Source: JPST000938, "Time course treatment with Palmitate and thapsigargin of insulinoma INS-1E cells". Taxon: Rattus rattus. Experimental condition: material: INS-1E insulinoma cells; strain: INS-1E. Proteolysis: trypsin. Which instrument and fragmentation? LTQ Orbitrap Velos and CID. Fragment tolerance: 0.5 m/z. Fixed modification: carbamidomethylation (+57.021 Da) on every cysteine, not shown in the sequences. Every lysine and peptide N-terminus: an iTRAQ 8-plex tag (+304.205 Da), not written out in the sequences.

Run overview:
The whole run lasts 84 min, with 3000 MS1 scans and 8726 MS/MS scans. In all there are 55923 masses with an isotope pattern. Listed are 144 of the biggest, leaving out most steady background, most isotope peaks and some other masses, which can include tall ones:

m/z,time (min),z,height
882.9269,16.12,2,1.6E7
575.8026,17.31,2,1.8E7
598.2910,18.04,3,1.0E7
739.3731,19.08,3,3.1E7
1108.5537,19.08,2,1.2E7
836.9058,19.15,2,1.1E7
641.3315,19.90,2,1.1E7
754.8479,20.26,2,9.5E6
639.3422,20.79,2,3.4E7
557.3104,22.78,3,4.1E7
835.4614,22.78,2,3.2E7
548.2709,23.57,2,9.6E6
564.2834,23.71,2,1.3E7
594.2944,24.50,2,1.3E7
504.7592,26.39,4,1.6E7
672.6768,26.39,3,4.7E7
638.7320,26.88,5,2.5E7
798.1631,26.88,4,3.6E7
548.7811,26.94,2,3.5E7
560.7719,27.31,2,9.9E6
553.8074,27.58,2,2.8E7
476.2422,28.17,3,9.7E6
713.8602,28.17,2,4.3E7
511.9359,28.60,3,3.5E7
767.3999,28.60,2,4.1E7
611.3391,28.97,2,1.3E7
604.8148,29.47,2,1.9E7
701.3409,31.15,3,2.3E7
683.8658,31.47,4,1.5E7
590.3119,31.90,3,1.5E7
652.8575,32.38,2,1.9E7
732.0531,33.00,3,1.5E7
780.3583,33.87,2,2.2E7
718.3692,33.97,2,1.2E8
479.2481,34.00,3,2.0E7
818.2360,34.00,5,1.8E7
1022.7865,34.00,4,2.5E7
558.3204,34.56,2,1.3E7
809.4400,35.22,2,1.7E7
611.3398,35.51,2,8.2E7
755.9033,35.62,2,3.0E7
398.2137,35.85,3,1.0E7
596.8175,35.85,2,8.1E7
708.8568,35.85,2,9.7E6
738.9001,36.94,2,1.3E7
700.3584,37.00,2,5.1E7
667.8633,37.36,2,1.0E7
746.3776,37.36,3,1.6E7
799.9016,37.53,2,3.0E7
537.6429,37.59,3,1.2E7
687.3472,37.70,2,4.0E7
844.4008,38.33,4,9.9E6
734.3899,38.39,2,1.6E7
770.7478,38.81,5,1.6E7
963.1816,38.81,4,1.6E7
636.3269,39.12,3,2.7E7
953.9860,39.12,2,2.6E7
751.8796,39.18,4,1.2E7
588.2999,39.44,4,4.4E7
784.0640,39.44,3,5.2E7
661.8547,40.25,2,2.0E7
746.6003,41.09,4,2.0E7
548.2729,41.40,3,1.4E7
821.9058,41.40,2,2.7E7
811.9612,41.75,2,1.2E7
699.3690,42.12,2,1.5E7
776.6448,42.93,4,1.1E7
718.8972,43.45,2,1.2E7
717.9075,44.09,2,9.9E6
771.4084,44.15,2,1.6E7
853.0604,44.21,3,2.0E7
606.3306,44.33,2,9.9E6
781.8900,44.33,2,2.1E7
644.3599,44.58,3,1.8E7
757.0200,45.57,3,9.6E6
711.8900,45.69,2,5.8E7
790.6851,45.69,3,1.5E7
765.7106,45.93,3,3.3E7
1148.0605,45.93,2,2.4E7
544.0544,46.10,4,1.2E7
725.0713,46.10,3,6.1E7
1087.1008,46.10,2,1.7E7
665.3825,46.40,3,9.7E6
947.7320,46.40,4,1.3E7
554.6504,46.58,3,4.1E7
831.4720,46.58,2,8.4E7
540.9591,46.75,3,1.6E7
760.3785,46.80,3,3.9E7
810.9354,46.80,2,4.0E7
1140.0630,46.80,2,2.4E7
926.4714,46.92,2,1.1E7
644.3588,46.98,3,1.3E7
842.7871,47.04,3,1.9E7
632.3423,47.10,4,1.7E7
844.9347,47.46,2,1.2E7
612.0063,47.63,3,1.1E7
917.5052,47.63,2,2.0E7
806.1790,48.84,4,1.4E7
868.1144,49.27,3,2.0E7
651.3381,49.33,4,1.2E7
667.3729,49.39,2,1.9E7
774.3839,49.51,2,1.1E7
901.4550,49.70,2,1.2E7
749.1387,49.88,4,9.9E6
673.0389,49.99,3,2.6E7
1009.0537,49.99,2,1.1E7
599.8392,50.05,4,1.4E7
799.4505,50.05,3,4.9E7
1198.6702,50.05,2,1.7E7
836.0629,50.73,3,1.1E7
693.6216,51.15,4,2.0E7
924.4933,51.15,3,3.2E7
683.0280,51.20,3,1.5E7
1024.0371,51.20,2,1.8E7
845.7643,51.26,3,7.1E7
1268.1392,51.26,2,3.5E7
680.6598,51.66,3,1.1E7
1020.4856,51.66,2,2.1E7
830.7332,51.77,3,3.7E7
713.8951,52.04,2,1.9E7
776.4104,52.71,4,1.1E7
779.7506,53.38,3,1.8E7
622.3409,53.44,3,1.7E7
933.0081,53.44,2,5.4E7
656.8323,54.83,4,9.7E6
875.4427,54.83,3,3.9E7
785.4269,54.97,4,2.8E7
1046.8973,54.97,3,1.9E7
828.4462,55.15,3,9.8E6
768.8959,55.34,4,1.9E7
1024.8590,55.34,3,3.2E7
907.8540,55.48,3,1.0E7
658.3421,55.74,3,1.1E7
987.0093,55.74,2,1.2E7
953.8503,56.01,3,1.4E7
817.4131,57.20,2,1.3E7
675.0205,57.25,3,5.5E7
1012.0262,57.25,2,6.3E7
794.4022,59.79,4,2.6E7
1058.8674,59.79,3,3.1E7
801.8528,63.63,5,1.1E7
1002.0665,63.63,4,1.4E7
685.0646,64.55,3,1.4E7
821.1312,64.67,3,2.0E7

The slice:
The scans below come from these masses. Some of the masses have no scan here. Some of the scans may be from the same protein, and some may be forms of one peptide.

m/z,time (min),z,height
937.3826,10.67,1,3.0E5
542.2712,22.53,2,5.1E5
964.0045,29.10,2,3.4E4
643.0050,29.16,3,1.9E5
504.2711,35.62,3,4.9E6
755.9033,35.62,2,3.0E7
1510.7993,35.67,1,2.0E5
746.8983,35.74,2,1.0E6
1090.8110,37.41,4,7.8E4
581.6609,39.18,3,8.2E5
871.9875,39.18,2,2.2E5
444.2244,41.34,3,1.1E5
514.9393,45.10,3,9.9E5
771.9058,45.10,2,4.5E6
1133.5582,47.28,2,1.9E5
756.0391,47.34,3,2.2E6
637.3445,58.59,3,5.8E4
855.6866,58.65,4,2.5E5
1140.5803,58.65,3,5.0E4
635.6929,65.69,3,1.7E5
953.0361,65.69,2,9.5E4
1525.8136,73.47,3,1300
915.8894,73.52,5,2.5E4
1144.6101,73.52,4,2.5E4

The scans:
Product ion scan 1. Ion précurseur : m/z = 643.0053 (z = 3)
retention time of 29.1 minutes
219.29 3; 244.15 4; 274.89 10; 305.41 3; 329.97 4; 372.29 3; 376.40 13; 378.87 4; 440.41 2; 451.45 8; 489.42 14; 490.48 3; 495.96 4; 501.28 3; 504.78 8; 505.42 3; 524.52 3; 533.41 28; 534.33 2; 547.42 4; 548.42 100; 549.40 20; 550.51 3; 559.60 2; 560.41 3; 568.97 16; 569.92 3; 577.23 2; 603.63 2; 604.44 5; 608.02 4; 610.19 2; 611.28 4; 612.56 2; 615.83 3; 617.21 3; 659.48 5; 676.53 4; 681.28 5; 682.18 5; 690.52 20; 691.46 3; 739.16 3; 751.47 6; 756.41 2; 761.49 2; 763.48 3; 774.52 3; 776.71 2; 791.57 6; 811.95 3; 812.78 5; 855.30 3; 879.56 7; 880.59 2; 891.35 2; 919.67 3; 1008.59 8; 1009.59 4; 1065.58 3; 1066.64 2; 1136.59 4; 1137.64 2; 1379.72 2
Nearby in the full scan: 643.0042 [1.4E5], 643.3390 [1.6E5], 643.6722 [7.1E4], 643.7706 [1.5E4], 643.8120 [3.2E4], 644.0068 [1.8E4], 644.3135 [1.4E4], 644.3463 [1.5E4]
Matched peaks: 451.45: y1 +K, 548.42: y2 +P, 274.89: y2++, 676.53: y3 +Q, 791.57: y4 +D, 919.67: y6 +GA, 776.71: y11++, 376.40: b1 +A, 489.42: b2 +L, 604.44: b3 +D, 751.47: b4 +M(ox), 879.56: b5 +Q, 1008.59: b6 +E, 504.78: b6++, 1065.58: b7 +G, 533.41: b7++, 1136.59: b8 +A, 568.97: b8++, 1379.72: b10 +DQ, 690.52: b10++, 659.48: y3-NH3, 774.52: y4-NH3, 490.48: b2 M+1, 549.40: y2 M+1, 880.59: b5 M+1, 1009.59: b6 M+1, 1066.64: b7 M+1, 1137.64: b8 M+1
Possible peptides:
1. ALDM(ox)QEGADQPK 99%
Protein: 6-phosphofructo-2-kinase/fructose-2,6-bisphosphatase 2 (Pfkfb2, Q9JJH5, Rattus norvegicus)

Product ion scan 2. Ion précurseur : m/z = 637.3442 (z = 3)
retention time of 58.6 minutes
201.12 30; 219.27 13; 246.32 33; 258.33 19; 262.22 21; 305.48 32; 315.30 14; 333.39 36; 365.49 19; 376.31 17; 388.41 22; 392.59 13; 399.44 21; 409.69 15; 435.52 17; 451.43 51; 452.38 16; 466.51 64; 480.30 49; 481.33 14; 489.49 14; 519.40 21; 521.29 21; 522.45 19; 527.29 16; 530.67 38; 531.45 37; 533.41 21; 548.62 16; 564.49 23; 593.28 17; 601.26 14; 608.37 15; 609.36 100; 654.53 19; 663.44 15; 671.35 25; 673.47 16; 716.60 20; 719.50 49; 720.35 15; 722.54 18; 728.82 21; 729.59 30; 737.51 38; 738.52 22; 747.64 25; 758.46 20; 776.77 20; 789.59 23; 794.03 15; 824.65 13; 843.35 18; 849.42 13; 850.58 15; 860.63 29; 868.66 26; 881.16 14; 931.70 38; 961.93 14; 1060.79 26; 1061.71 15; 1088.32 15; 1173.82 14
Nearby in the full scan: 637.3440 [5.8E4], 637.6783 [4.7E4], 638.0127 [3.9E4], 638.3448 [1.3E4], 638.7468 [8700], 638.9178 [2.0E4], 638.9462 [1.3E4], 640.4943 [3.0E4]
Matched peaks: 262.22: y2 +SR, 333.39: y3 +A, 480.30: y4 +M(ox), 609.36: y5 +E, 305.48: y5++, 737.51: y6 +Q, 850.58: y7 +L, 533.41: b2 +LD, 747.64: b4 +LT, 860.63: b5 +L, 931.70: b6 +A, 466.51: b6++, 1060.79: b7 +E, 530.67: b7++, 1173.82: b8 +L, 789.59: b11++ +QEM(ox), 868.66: b13++ +AS, 315.30: y3-H2O, 729.59: b4-H2O, 481.33: y4 M+1, 738.52: y6 M+1, 1061.71: b7 M+1
Possible peptides:
1. LDLTLAELQEM(ox)ASR 99%
Protein: Tumor protein p53 binding protein, 2 (Tp53bp2, A0A8I6AMB5, Rattus norvegicus)

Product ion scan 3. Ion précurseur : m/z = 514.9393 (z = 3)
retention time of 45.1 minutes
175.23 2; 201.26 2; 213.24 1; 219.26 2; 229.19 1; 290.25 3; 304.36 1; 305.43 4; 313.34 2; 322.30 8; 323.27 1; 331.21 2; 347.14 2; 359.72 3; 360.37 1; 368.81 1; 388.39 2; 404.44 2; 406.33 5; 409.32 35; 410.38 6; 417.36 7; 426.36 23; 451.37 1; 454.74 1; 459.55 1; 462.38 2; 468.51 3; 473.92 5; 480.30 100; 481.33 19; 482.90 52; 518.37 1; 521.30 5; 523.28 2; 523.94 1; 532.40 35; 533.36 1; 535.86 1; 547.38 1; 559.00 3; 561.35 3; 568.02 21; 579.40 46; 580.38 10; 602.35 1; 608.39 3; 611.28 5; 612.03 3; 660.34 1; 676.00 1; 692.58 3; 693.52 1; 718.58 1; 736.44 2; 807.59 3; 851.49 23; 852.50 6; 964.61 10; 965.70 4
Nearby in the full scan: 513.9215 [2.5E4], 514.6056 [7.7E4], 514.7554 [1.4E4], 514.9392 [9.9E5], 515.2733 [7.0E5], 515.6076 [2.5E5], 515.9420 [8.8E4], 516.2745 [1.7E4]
Matched peaks: 322.30: y2 +FR, 409.32: y3 +S, 480.30: y4 +A, 579.40: y5 +V, 290.25: y5++, 692.58: y6 +L, 807.59: y7 +D, 468.51: y8++ +Q, 406.33: b1 +T, 521.30: b2 +D, 608.39: b3 +S, 736.44: b4 +Q, 851.49: b5 +D, 426.36: b5++, 964.61: b6 +L, 482.90: b6++, 532.40: b7++ +V, 568.02: b8++ +A, 462.38: y4-H2O, 417.36: b5-H2O++, 473.92: b6-H2O++, 559.00: b8-H2O++, 410.38: y3 M+1, 481.33: y4 M+1, 693.52: y6 M+1, 852.50: b5 M+1, 965.70: b6 M+1
Possible peptides:
1. TDSQDLVASFR 99%
Protein: Retinoblastoma-binding protein 5 (Rbbp5, A6IC52, Rattus norvegicus)

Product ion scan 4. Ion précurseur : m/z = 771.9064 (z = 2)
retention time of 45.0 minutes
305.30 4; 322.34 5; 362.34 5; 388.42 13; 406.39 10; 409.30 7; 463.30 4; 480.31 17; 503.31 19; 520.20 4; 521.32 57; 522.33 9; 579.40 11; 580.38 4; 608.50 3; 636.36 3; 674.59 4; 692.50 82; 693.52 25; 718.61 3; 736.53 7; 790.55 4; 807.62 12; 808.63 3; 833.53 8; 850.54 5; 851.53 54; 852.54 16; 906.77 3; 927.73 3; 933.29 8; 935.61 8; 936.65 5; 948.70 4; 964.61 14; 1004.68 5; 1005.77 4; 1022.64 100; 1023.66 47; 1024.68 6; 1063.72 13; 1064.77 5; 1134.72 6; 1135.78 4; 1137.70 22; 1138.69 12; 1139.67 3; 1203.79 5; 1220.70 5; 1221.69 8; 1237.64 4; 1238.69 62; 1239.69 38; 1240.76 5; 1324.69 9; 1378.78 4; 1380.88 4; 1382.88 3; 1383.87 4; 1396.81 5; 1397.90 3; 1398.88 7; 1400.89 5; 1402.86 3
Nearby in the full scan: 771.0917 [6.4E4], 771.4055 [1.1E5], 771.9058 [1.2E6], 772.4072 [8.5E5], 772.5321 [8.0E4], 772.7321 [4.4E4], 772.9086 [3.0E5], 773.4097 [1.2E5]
Same neutral mass as scan 3, in a different charge state and at about the same time. Shared peaks include that scan's b5, b6, y2, y3, y4, y5, y6 and y7.
Matched peaks: 322.34: y2 +FR, 409.30: y3 +S, 480.31: y4 +A, 579.40: y5 +V, 692.50: y6 +L, 807.62: y7 +D, 935.61: y8 +Q, 1022.64: y9 +S, 1137.70: y10 +D, 406.39: b1 +T, 521.32: b2 +D, 608.50: b3 +S, 736.53: b4 +Q, 851.53: b5 +D, 964.61: b6 +L, 1063.72: b7 +V, 1134.72: b8 +A, 1221.69: b9 +S, 305.30: y2-NH3, 463.30: y4-NH3, 674.59: y6-H2O, 790.55: y7-NH3, 1004.68: y9-H2O, 503.31: b2-H2O, 718.61: b4-H2O, 833.53: b5-H2O, 1203.79: b9-H2O, 522.33: b2 M+1, 693.52: y6 M+1, 808.63: y7 M+1, 852.54: b5 M+1, 1023.66: y9 M+1, 1064.77: b7 M+1, 1135.78: b8 M+1, 1138.69: y10 M+1
Possible peptides:
1. TDSQDLVASFR 99%
Protein: Retinoblastoma-binding protein 5 (Rbbp5, A6IC52, Rattus norvegicus)

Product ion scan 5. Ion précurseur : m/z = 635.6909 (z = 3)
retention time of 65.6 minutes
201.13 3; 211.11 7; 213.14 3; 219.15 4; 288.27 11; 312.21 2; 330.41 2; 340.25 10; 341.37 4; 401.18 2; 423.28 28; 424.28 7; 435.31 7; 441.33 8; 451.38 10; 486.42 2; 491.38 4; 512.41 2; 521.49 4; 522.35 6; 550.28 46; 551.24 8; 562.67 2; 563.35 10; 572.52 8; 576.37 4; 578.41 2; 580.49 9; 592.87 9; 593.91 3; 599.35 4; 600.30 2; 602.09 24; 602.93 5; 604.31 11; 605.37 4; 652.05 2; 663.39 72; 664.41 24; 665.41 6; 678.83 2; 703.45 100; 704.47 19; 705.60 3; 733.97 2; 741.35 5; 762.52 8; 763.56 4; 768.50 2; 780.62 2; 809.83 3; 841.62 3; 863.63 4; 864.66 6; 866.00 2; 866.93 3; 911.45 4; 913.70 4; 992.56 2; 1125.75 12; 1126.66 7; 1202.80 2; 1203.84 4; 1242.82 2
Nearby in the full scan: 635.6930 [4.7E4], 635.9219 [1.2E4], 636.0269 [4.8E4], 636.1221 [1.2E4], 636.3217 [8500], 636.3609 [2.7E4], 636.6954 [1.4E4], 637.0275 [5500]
Matched peaks: 288.27: y2 +LR, 435.31: y3 +M(ox), 550.28: y4 +D, 663.39: y5 +L, 762.52: y6 +V, 863.63: y7 +T, 992.56: y8 +E, 1202.80: y10 +PL, 602.09: y10++, 491.38: b2 +GE, 604.31: b3 +L, 703.45: b4 +V, 913.70: b6 +PL, 572.52: b8++ +ET, 1242.82: b9 +V, 866.00: b13++, 423.28: y7-H2O++, 592.87: y10-H2O++, 1125.75: b8-H2O, 563.35: b8-H2O++, 576.37: a3, 551.24: y4 M+1, 605.37: b3 M+1, 664.41: y5 M+1, 704.47: b4 M+1, 763.56: y6 M+1, 1126.66: b8-H2O M+1
Possible peptides:
1. GELVPLETVLDM(ox)LR 99%
Protein: Adenylate kinase isoenzyme 1 (Ak1, P39069, Rattus norvegicus)

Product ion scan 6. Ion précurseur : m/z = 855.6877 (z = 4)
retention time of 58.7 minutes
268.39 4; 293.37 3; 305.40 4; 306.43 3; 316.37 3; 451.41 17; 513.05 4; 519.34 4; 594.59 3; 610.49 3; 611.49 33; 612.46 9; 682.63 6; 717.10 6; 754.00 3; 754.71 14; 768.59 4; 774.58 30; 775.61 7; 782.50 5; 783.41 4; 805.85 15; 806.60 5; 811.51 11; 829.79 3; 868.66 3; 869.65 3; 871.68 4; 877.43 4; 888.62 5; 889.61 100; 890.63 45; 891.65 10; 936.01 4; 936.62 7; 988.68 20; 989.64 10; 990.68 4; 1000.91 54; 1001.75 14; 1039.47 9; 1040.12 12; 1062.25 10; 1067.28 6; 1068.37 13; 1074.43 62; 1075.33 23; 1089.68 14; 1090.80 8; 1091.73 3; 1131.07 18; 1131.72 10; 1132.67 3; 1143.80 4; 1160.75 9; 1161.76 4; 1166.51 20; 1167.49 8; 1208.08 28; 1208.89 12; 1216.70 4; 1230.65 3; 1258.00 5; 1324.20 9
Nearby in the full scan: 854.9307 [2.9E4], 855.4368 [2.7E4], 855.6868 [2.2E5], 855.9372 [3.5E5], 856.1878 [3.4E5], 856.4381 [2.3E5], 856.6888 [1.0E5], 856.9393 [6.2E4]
Matched peaks: 451.41: y1 +K, 611.49: y2 +C, 774.58: y3 +Y, 889.61: y4 +D, 988.68: y5 +V, 1089.68: y6 +T, 1160.75: y7 +A, 519.34: b2 +VD, 868.66: b5 +AYD, 513.05: b6++ +R, 682.63: b9++ +PEL, 1000.91: b15++, 1074.43: b16++ +F, 1131.07: b17++ +L, 1166.51: b18++ +A, 1216.70: b19++ +T, 612.46: y2 M+1, 890.63: y4 M+1, 989.64: y5 M+1, 1090.80: y6 M+1, 1161.76: y7 M+1
Possible peptides:
1. VDAYDRPELSLGSYEFLATVDYCK 99%
Protein: SEC24 homolog C, COPII coat complex component (Sec24c, A0A0G2K626, Rattus norvegicus)

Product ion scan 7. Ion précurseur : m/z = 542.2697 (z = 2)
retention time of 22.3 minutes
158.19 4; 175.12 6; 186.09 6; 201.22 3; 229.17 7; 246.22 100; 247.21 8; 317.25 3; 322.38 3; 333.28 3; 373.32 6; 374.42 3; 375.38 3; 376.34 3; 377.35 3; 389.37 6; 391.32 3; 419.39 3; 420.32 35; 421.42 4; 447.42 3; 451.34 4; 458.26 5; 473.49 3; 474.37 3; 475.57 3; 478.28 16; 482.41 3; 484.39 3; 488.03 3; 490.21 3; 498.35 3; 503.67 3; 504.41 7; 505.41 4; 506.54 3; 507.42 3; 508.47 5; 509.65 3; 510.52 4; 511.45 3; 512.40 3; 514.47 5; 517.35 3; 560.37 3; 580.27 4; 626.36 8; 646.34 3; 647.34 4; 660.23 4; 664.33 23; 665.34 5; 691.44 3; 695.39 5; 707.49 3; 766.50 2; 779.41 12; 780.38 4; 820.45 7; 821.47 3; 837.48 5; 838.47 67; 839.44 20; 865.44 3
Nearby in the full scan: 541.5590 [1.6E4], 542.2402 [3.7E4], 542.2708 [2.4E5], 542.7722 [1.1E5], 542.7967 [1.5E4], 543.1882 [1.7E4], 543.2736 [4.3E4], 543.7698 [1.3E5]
Matched peaks: no assignments
Possible peptides: unassigned

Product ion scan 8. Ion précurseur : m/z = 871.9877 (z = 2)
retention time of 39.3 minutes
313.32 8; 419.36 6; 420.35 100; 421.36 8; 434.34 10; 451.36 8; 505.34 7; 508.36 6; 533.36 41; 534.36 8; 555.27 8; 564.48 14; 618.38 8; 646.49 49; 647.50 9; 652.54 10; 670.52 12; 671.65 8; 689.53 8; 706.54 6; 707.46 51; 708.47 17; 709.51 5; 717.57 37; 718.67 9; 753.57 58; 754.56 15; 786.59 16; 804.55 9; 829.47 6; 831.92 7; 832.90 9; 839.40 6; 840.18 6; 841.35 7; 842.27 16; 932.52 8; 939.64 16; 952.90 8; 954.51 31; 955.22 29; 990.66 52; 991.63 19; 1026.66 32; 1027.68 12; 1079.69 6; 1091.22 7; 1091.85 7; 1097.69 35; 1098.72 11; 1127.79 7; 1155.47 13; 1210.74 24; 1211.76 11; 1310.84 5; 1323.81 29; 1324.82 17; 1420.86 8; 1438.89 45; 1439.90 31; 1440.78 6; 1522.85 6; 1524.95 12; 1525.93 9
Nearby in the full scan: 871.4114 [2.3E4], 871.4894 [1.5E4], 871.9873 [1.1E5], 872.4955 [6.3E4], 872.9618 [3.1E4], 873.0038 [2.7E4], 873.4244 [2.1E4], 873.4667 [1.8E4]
Matched peaks: 451.36: y1 +K, 508.36: y2 +G, 652.54: y4 +GS, 753.57: y5 +T, 939.64: y7 +AD, 1026.66: y8 +S, 1097.69: y9 +A, 1210.74: y10 +L, 1323.81: y11 +I, 420.35: b1 +D, 533.36: b2 +I, 646.49: b3 +L, 717.57: b4 +A, 804.55: b5 +S, 990.66: b7 +AD, 1091.85: b8 +T, 434.34: y1-NH3, 1079.69: y9-H2O, 786.59: b5-H2O, 618.38: a3, 689.53: a4, 421.36: b1 M+1, 534.36: b2 M+1, 647.50: b3 M+1, 718.67: b4 M+1, 754.56: y5 M+1, 991.63: b7 M+1, 1027.68: y8 M+1, 1098.72: y9 M+1, 1211.76: y10 M+1, 1324.82: y11 M+1
Possible peptides:
1. DILASADTGSGK 99%
Protein: Probable ATP-dependent RNA helicase DDX59 (Ddx59, Q66HG7, Rattus norvegicus)

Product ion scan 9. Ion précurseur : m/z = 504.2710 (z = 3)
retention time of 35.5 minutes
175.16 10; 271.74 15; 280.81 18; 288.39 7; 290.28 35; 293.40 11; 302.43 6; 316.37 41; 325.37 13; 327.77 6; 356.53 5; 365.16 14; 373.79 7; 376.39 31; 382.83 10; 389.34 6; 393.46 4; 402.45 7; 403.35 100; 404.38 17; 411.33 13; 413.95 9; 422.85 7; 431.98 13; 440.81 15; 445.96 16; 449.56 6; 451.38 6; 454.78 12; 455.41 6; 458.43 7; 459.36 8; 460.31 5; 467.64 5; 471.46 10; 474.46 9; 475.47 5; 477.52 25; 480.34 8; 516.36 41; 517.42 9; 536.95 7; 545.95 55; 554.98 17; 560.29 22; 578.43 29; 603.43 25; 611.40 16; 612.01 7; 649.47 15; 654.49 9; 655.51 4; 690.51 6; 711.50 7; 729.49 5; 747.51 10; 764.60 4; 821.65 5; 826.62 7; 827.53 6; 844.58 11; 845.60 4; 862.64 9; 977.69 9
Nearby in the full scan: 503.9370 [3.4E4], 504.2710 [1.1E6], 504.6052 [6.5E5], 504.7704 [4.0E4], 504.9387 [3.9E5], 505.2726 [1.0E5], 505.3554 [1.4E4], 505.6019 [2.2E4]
Matched peaks: 175.16: y1 +R, 290.28: y2 +D, 403.35: y3 +L, 516.36: y4 +I, 603.43: y5 +S, 302.43: y5++, 690.51: y6 +S, 747.51: y7 +G, 862.64: y8 +D, 431.98: y8++, 376.39: b1 +A, 477.52: b2 +T, 578.43: b3 +T, 649.47: b4 +A, 764.60: b5 +D, 382.83: b5++, 821.65: b6 +G, 411.33: b6++, 454.78: b7++ +S, 554.98: b9++ +SI, 611.40: b10++ +L, 729.49: y7-H2O, 422.85: y8-H2O++, 458.43: y9-H2O++, 459.36: b2-H2O, 402.45: b6-H2O++, 445.96: b7-H2O++, 545.95: b9-H2O++, 404.38: y3 M+1, 517.42: y4 M+1
Possible peptides:
1. ATTADGSSILDR 99%
Protein: COP9 signalosome complex subunit 4 (Cops4, Q68FS2, Rattus norvegicus)

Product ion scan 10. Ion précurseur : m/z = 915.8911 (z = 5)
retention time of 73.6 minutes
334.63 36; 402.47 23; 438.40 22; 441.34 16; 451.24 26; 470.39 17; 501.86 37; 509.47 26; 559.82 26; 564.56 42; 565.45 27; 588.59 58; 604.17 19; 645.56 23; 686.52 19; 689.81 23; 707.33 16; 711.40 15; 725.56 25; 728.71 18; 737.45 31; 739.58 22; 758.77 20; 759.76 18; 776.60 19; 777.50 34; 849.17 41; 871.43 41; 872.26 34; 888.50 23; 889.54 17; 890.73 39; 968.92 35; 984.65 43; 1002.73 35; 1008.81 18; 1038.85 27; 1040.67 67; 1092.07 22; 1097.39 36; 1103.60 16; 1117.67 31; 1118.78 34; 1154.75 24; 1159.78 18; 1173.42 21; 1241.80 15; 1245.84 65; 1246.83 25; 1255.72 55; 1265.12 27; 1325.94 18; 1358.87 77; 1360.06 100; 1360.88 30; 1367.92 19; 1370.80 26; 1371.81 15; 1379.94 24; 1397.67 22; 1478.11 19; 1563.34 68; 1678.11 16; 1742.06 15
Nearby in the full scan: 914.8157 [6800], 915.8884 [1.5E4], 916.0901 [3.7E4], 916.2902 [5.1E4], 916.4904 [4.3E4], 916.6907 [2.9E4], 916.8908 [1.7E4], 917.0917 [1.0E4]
Matched peaks: 451.24: y1 +K, 564.56: y2 +L, 968.92: y6, 1379.94: y10, 1367.92: y34+++, 588.59: b3 +AVI, 776.60: b5 +TS, 1002.73: b7 +LL, 1117.67: b8 +D, 1245.84: b9 +Q, 1358.87: b10 +I, 728.71: b11++ +P, 984.65: b7-H2O, 1246.83: b9 M+1
Possible peptides:
1. AVITSLLDQIPEM(ox)FADTRETETVFAPVIQAGM(ox)EALK 90%
Protein: SEC24 homolog C, COPII coat complex component (Sec24c, A0A0G2K626, Rattus norvegicus)

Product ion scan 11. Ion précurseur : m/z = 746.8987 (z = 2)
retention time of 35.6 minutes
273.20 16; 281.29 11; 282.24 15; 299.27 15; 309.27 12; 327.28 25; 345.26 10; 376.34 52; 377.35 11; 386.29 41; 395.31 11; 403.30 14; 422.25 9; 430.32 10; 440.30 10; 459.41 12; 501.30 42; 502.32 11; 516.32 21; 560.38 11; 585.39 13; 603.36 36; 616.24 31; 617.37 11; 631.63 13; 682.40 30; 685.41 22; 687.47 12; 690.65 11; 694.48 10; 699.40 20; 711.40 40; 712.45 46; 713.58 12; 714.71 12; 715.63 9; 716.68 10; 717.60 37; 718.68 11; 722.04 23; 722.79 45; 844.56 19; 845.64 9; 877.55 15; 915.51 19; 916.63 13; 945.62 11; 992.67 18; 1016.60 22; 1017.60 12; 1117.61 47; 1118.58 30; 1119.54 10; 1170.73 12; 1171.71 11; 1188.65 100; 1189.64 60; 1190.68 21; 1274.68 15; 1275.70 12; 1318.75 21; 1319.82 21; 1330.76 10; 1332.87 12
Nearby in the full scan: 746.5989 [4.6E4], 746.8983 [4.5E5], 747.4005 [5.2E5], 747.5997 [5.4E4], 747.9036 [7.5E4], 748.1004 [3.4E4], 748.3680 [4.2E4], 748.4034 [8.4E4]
Matched peaks: 403.30: y3 +LDR, 516.32: y4 +I, 603.36: y5 +S, 844.56: y8 +DGS(-h2o), 915.51: y9 +A, 1016.60: y10 +T, 1117.61: y11 +T, 376.34: b1 +A, 1318.75: b11, 273.20: y2-NH3, 386.29: y3-NH3, 585.39: y5-H2O, 712.45: y7-NH3, 459.41: b2-H2O, 560.38: b3-H2O, 377.35: b1 M+1, 713.58: y7-NH3 M+1, 845.64: y8 M+1, 916.63: y9 M+1, 1017.60: y10 M+1, 1118.58: y11 M+1, 1319.82: b11 M+1
Possible peptides:
1. ATTADGS(-h2o)SILDR 25%
2. ATTAD(-h2o)GSSILDR 20%
3. ATTADGSS(-h2o)ILDR 20%
4. ATT(-h2o)ADGSSILDR 10%
These differ only in where the modification sits.
Protein: COP9 signalosome complex subunit 4 (Cops4, Q68FS2, Rattus norvegicus), if the peptide is right

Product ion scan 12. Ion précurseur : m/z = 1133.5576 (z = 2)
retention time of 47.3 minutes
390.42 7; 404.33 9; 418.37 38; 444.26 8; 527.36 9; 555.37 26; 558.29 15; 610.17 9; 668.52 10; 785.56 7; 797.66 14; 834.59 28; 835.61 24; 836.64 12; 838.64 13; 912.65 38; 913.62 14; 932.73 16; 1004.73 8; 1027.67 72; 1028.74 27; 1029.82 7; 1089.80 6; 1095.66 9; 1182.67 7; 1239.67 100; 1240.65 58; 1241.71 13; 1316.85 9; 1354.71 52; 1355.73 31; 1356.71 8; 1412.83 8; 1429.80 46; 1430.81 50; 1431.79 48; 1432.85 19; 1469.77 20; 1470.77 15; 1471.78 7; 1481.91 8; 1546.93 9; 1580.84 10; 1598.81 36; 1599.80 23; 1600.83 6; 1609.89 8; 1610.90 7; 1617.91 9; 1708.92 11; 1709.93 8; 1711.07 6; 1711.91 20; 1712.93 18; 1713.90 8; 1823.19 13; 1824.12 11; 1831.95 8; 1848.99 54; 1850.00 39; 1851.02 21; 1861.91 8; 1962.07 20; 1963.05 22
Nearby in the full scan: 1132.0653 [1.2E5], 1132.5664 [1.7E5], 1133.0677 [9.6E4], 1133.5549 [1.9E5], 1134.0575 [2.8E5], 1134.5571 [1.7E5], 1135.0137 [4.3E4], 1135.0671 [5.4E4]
Matched peaks: 444.26: y4, 558.29: y5 +N, 785.56: y7 +QV, 932.73: y8 +F, 1095.66: y9 +Y, 1182.67: y10 +S, 1239.67: y11 +G, 1354.71: y12 +D, 1469.77: y13 +D, 1598.81: y14 +E, 1711.91: y15 +I, 1848.99: y16 +H, 418.37: b1 +I, 555.37: b2 +H, 668.52: b3 +I, 797.66: b4 +E, 912.65: b5 +D, 1027.67: b6 +D, 1481.91: b10, 1609.89: b11 +Q, 1708.92: b12 +V, 1580.84: y14-H2O, 1831.95: y16-NH3, 1316.85: b9-H2O, 390.42: a1, 527.36: a2, 913.62: b5 M+1, 1028.74: b6 M+1, 1240.65: y11 M+1, 1355.73: y12 M+1, 1470.77: y13 M+1, 1599.80: y14 M+1, 1610.90: b11 M+1, 1709.93: b12 M+1, 1712.93: y15 M+1, 1850.00: y16 M+1
Possible peptides:
1. IHIEDDGSYFQVNPDGR 99%
Protein: Cytosolic iron-sulfur assembly component 3 (Ciao3, Q5BK18, Rattus norvegicus)

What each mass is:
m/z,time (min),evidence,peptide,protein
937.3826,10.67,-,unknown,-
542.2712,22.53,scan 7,unknown,-
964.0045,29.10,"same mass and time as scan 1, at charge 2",ALDM(ox)QEGADQPK,Pfkfb2
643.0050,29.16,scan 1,ALDM(ox)QEGADQPK,Pfkfb2
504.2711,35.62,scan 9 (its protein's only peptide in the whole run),ATTADGSSILDR,Cops4 (rests on one peptide)
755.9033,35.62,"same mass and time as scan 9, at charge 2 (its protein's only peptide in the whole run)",ATTADGSSILDR,Cops4 (rests on one peptide)
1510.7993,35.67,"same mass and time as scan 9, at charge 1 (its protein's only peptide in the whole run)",ATTADGSSILDR,Cops4 (rests on one peptide)
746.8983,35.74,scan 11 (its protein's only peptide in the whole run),ATTADGS(-h2o)SILDR (only a guess),"Cops4, if the peptide is right (rests on one peptide)"
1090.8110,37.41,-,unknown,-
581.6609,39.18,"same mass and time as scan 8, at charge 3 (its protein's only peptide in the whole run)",DILASADTGSGK,Ddx59 (rests on one peptide)
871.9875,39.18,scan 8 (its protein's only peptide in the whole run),DILASADTGSGK,Ddx59 (rests on one peptide)
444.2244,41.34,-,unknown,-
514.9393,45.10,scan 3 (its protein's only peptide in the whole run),TDSQDLVASFR,Rbbp5 (rests on one peptide)
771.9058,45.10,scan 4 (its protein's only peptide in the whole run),TDSQDLVASFR,Rbbp5 (rests on one peptide)
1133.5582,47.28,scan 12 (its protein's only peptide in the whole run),IHIEDDGSYFQVNPDGR,Ciao3 (rests on one peptide)
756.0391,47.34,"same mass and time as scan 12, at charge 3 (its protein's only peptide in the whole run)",IHIEDDGSYFQVNPDGR,Ciao3 (rests on one peptide)
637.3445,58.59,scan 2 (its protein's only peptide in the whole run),LDLTLAELQEM(ox)ASR,Tp53bp2 (rests on one peptide)
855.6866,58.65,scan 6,VDAYDRPELSLGSYEFLATVDYCK,Sec24c
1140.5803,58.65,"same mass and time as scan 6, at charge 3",VDAYDRPELSLGSYEFLATVDYCK,Sec24c
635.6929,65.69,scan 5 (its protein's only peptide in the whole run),GELVPLETVLDM(ox)LR,Ak1 (rests on one peptide)
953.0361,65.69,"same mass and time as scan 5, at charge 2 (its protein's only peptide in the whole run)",GELVPLETVLDM(ox)LR,Ak1 (rests on one peptide)
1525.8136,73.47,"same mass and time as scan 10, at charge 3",AVITSLLDQIPEM(ox)FADTRETETVFAPVIQAGM(ox)EALK,Sec24c
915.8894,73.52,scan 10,AVITSLLDQIPEM(ox)FADTRETETVFAPVIQAGM(ox)EALK,Sec24c
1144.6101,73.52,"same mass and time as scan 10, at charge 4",AVITSLLDQIPEM(ox)FADTRETETVFAPVIQAGM(ox)EALK,Sec24c

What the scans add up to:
- Scans 6 and 10: 2 peptides of SEC24 homolog C, COPII coat complex component (Sec24c, A0A0G2K626, Rattus norvegicus). These scans cover residues 495-518 and 620-655 of its 1118 residues.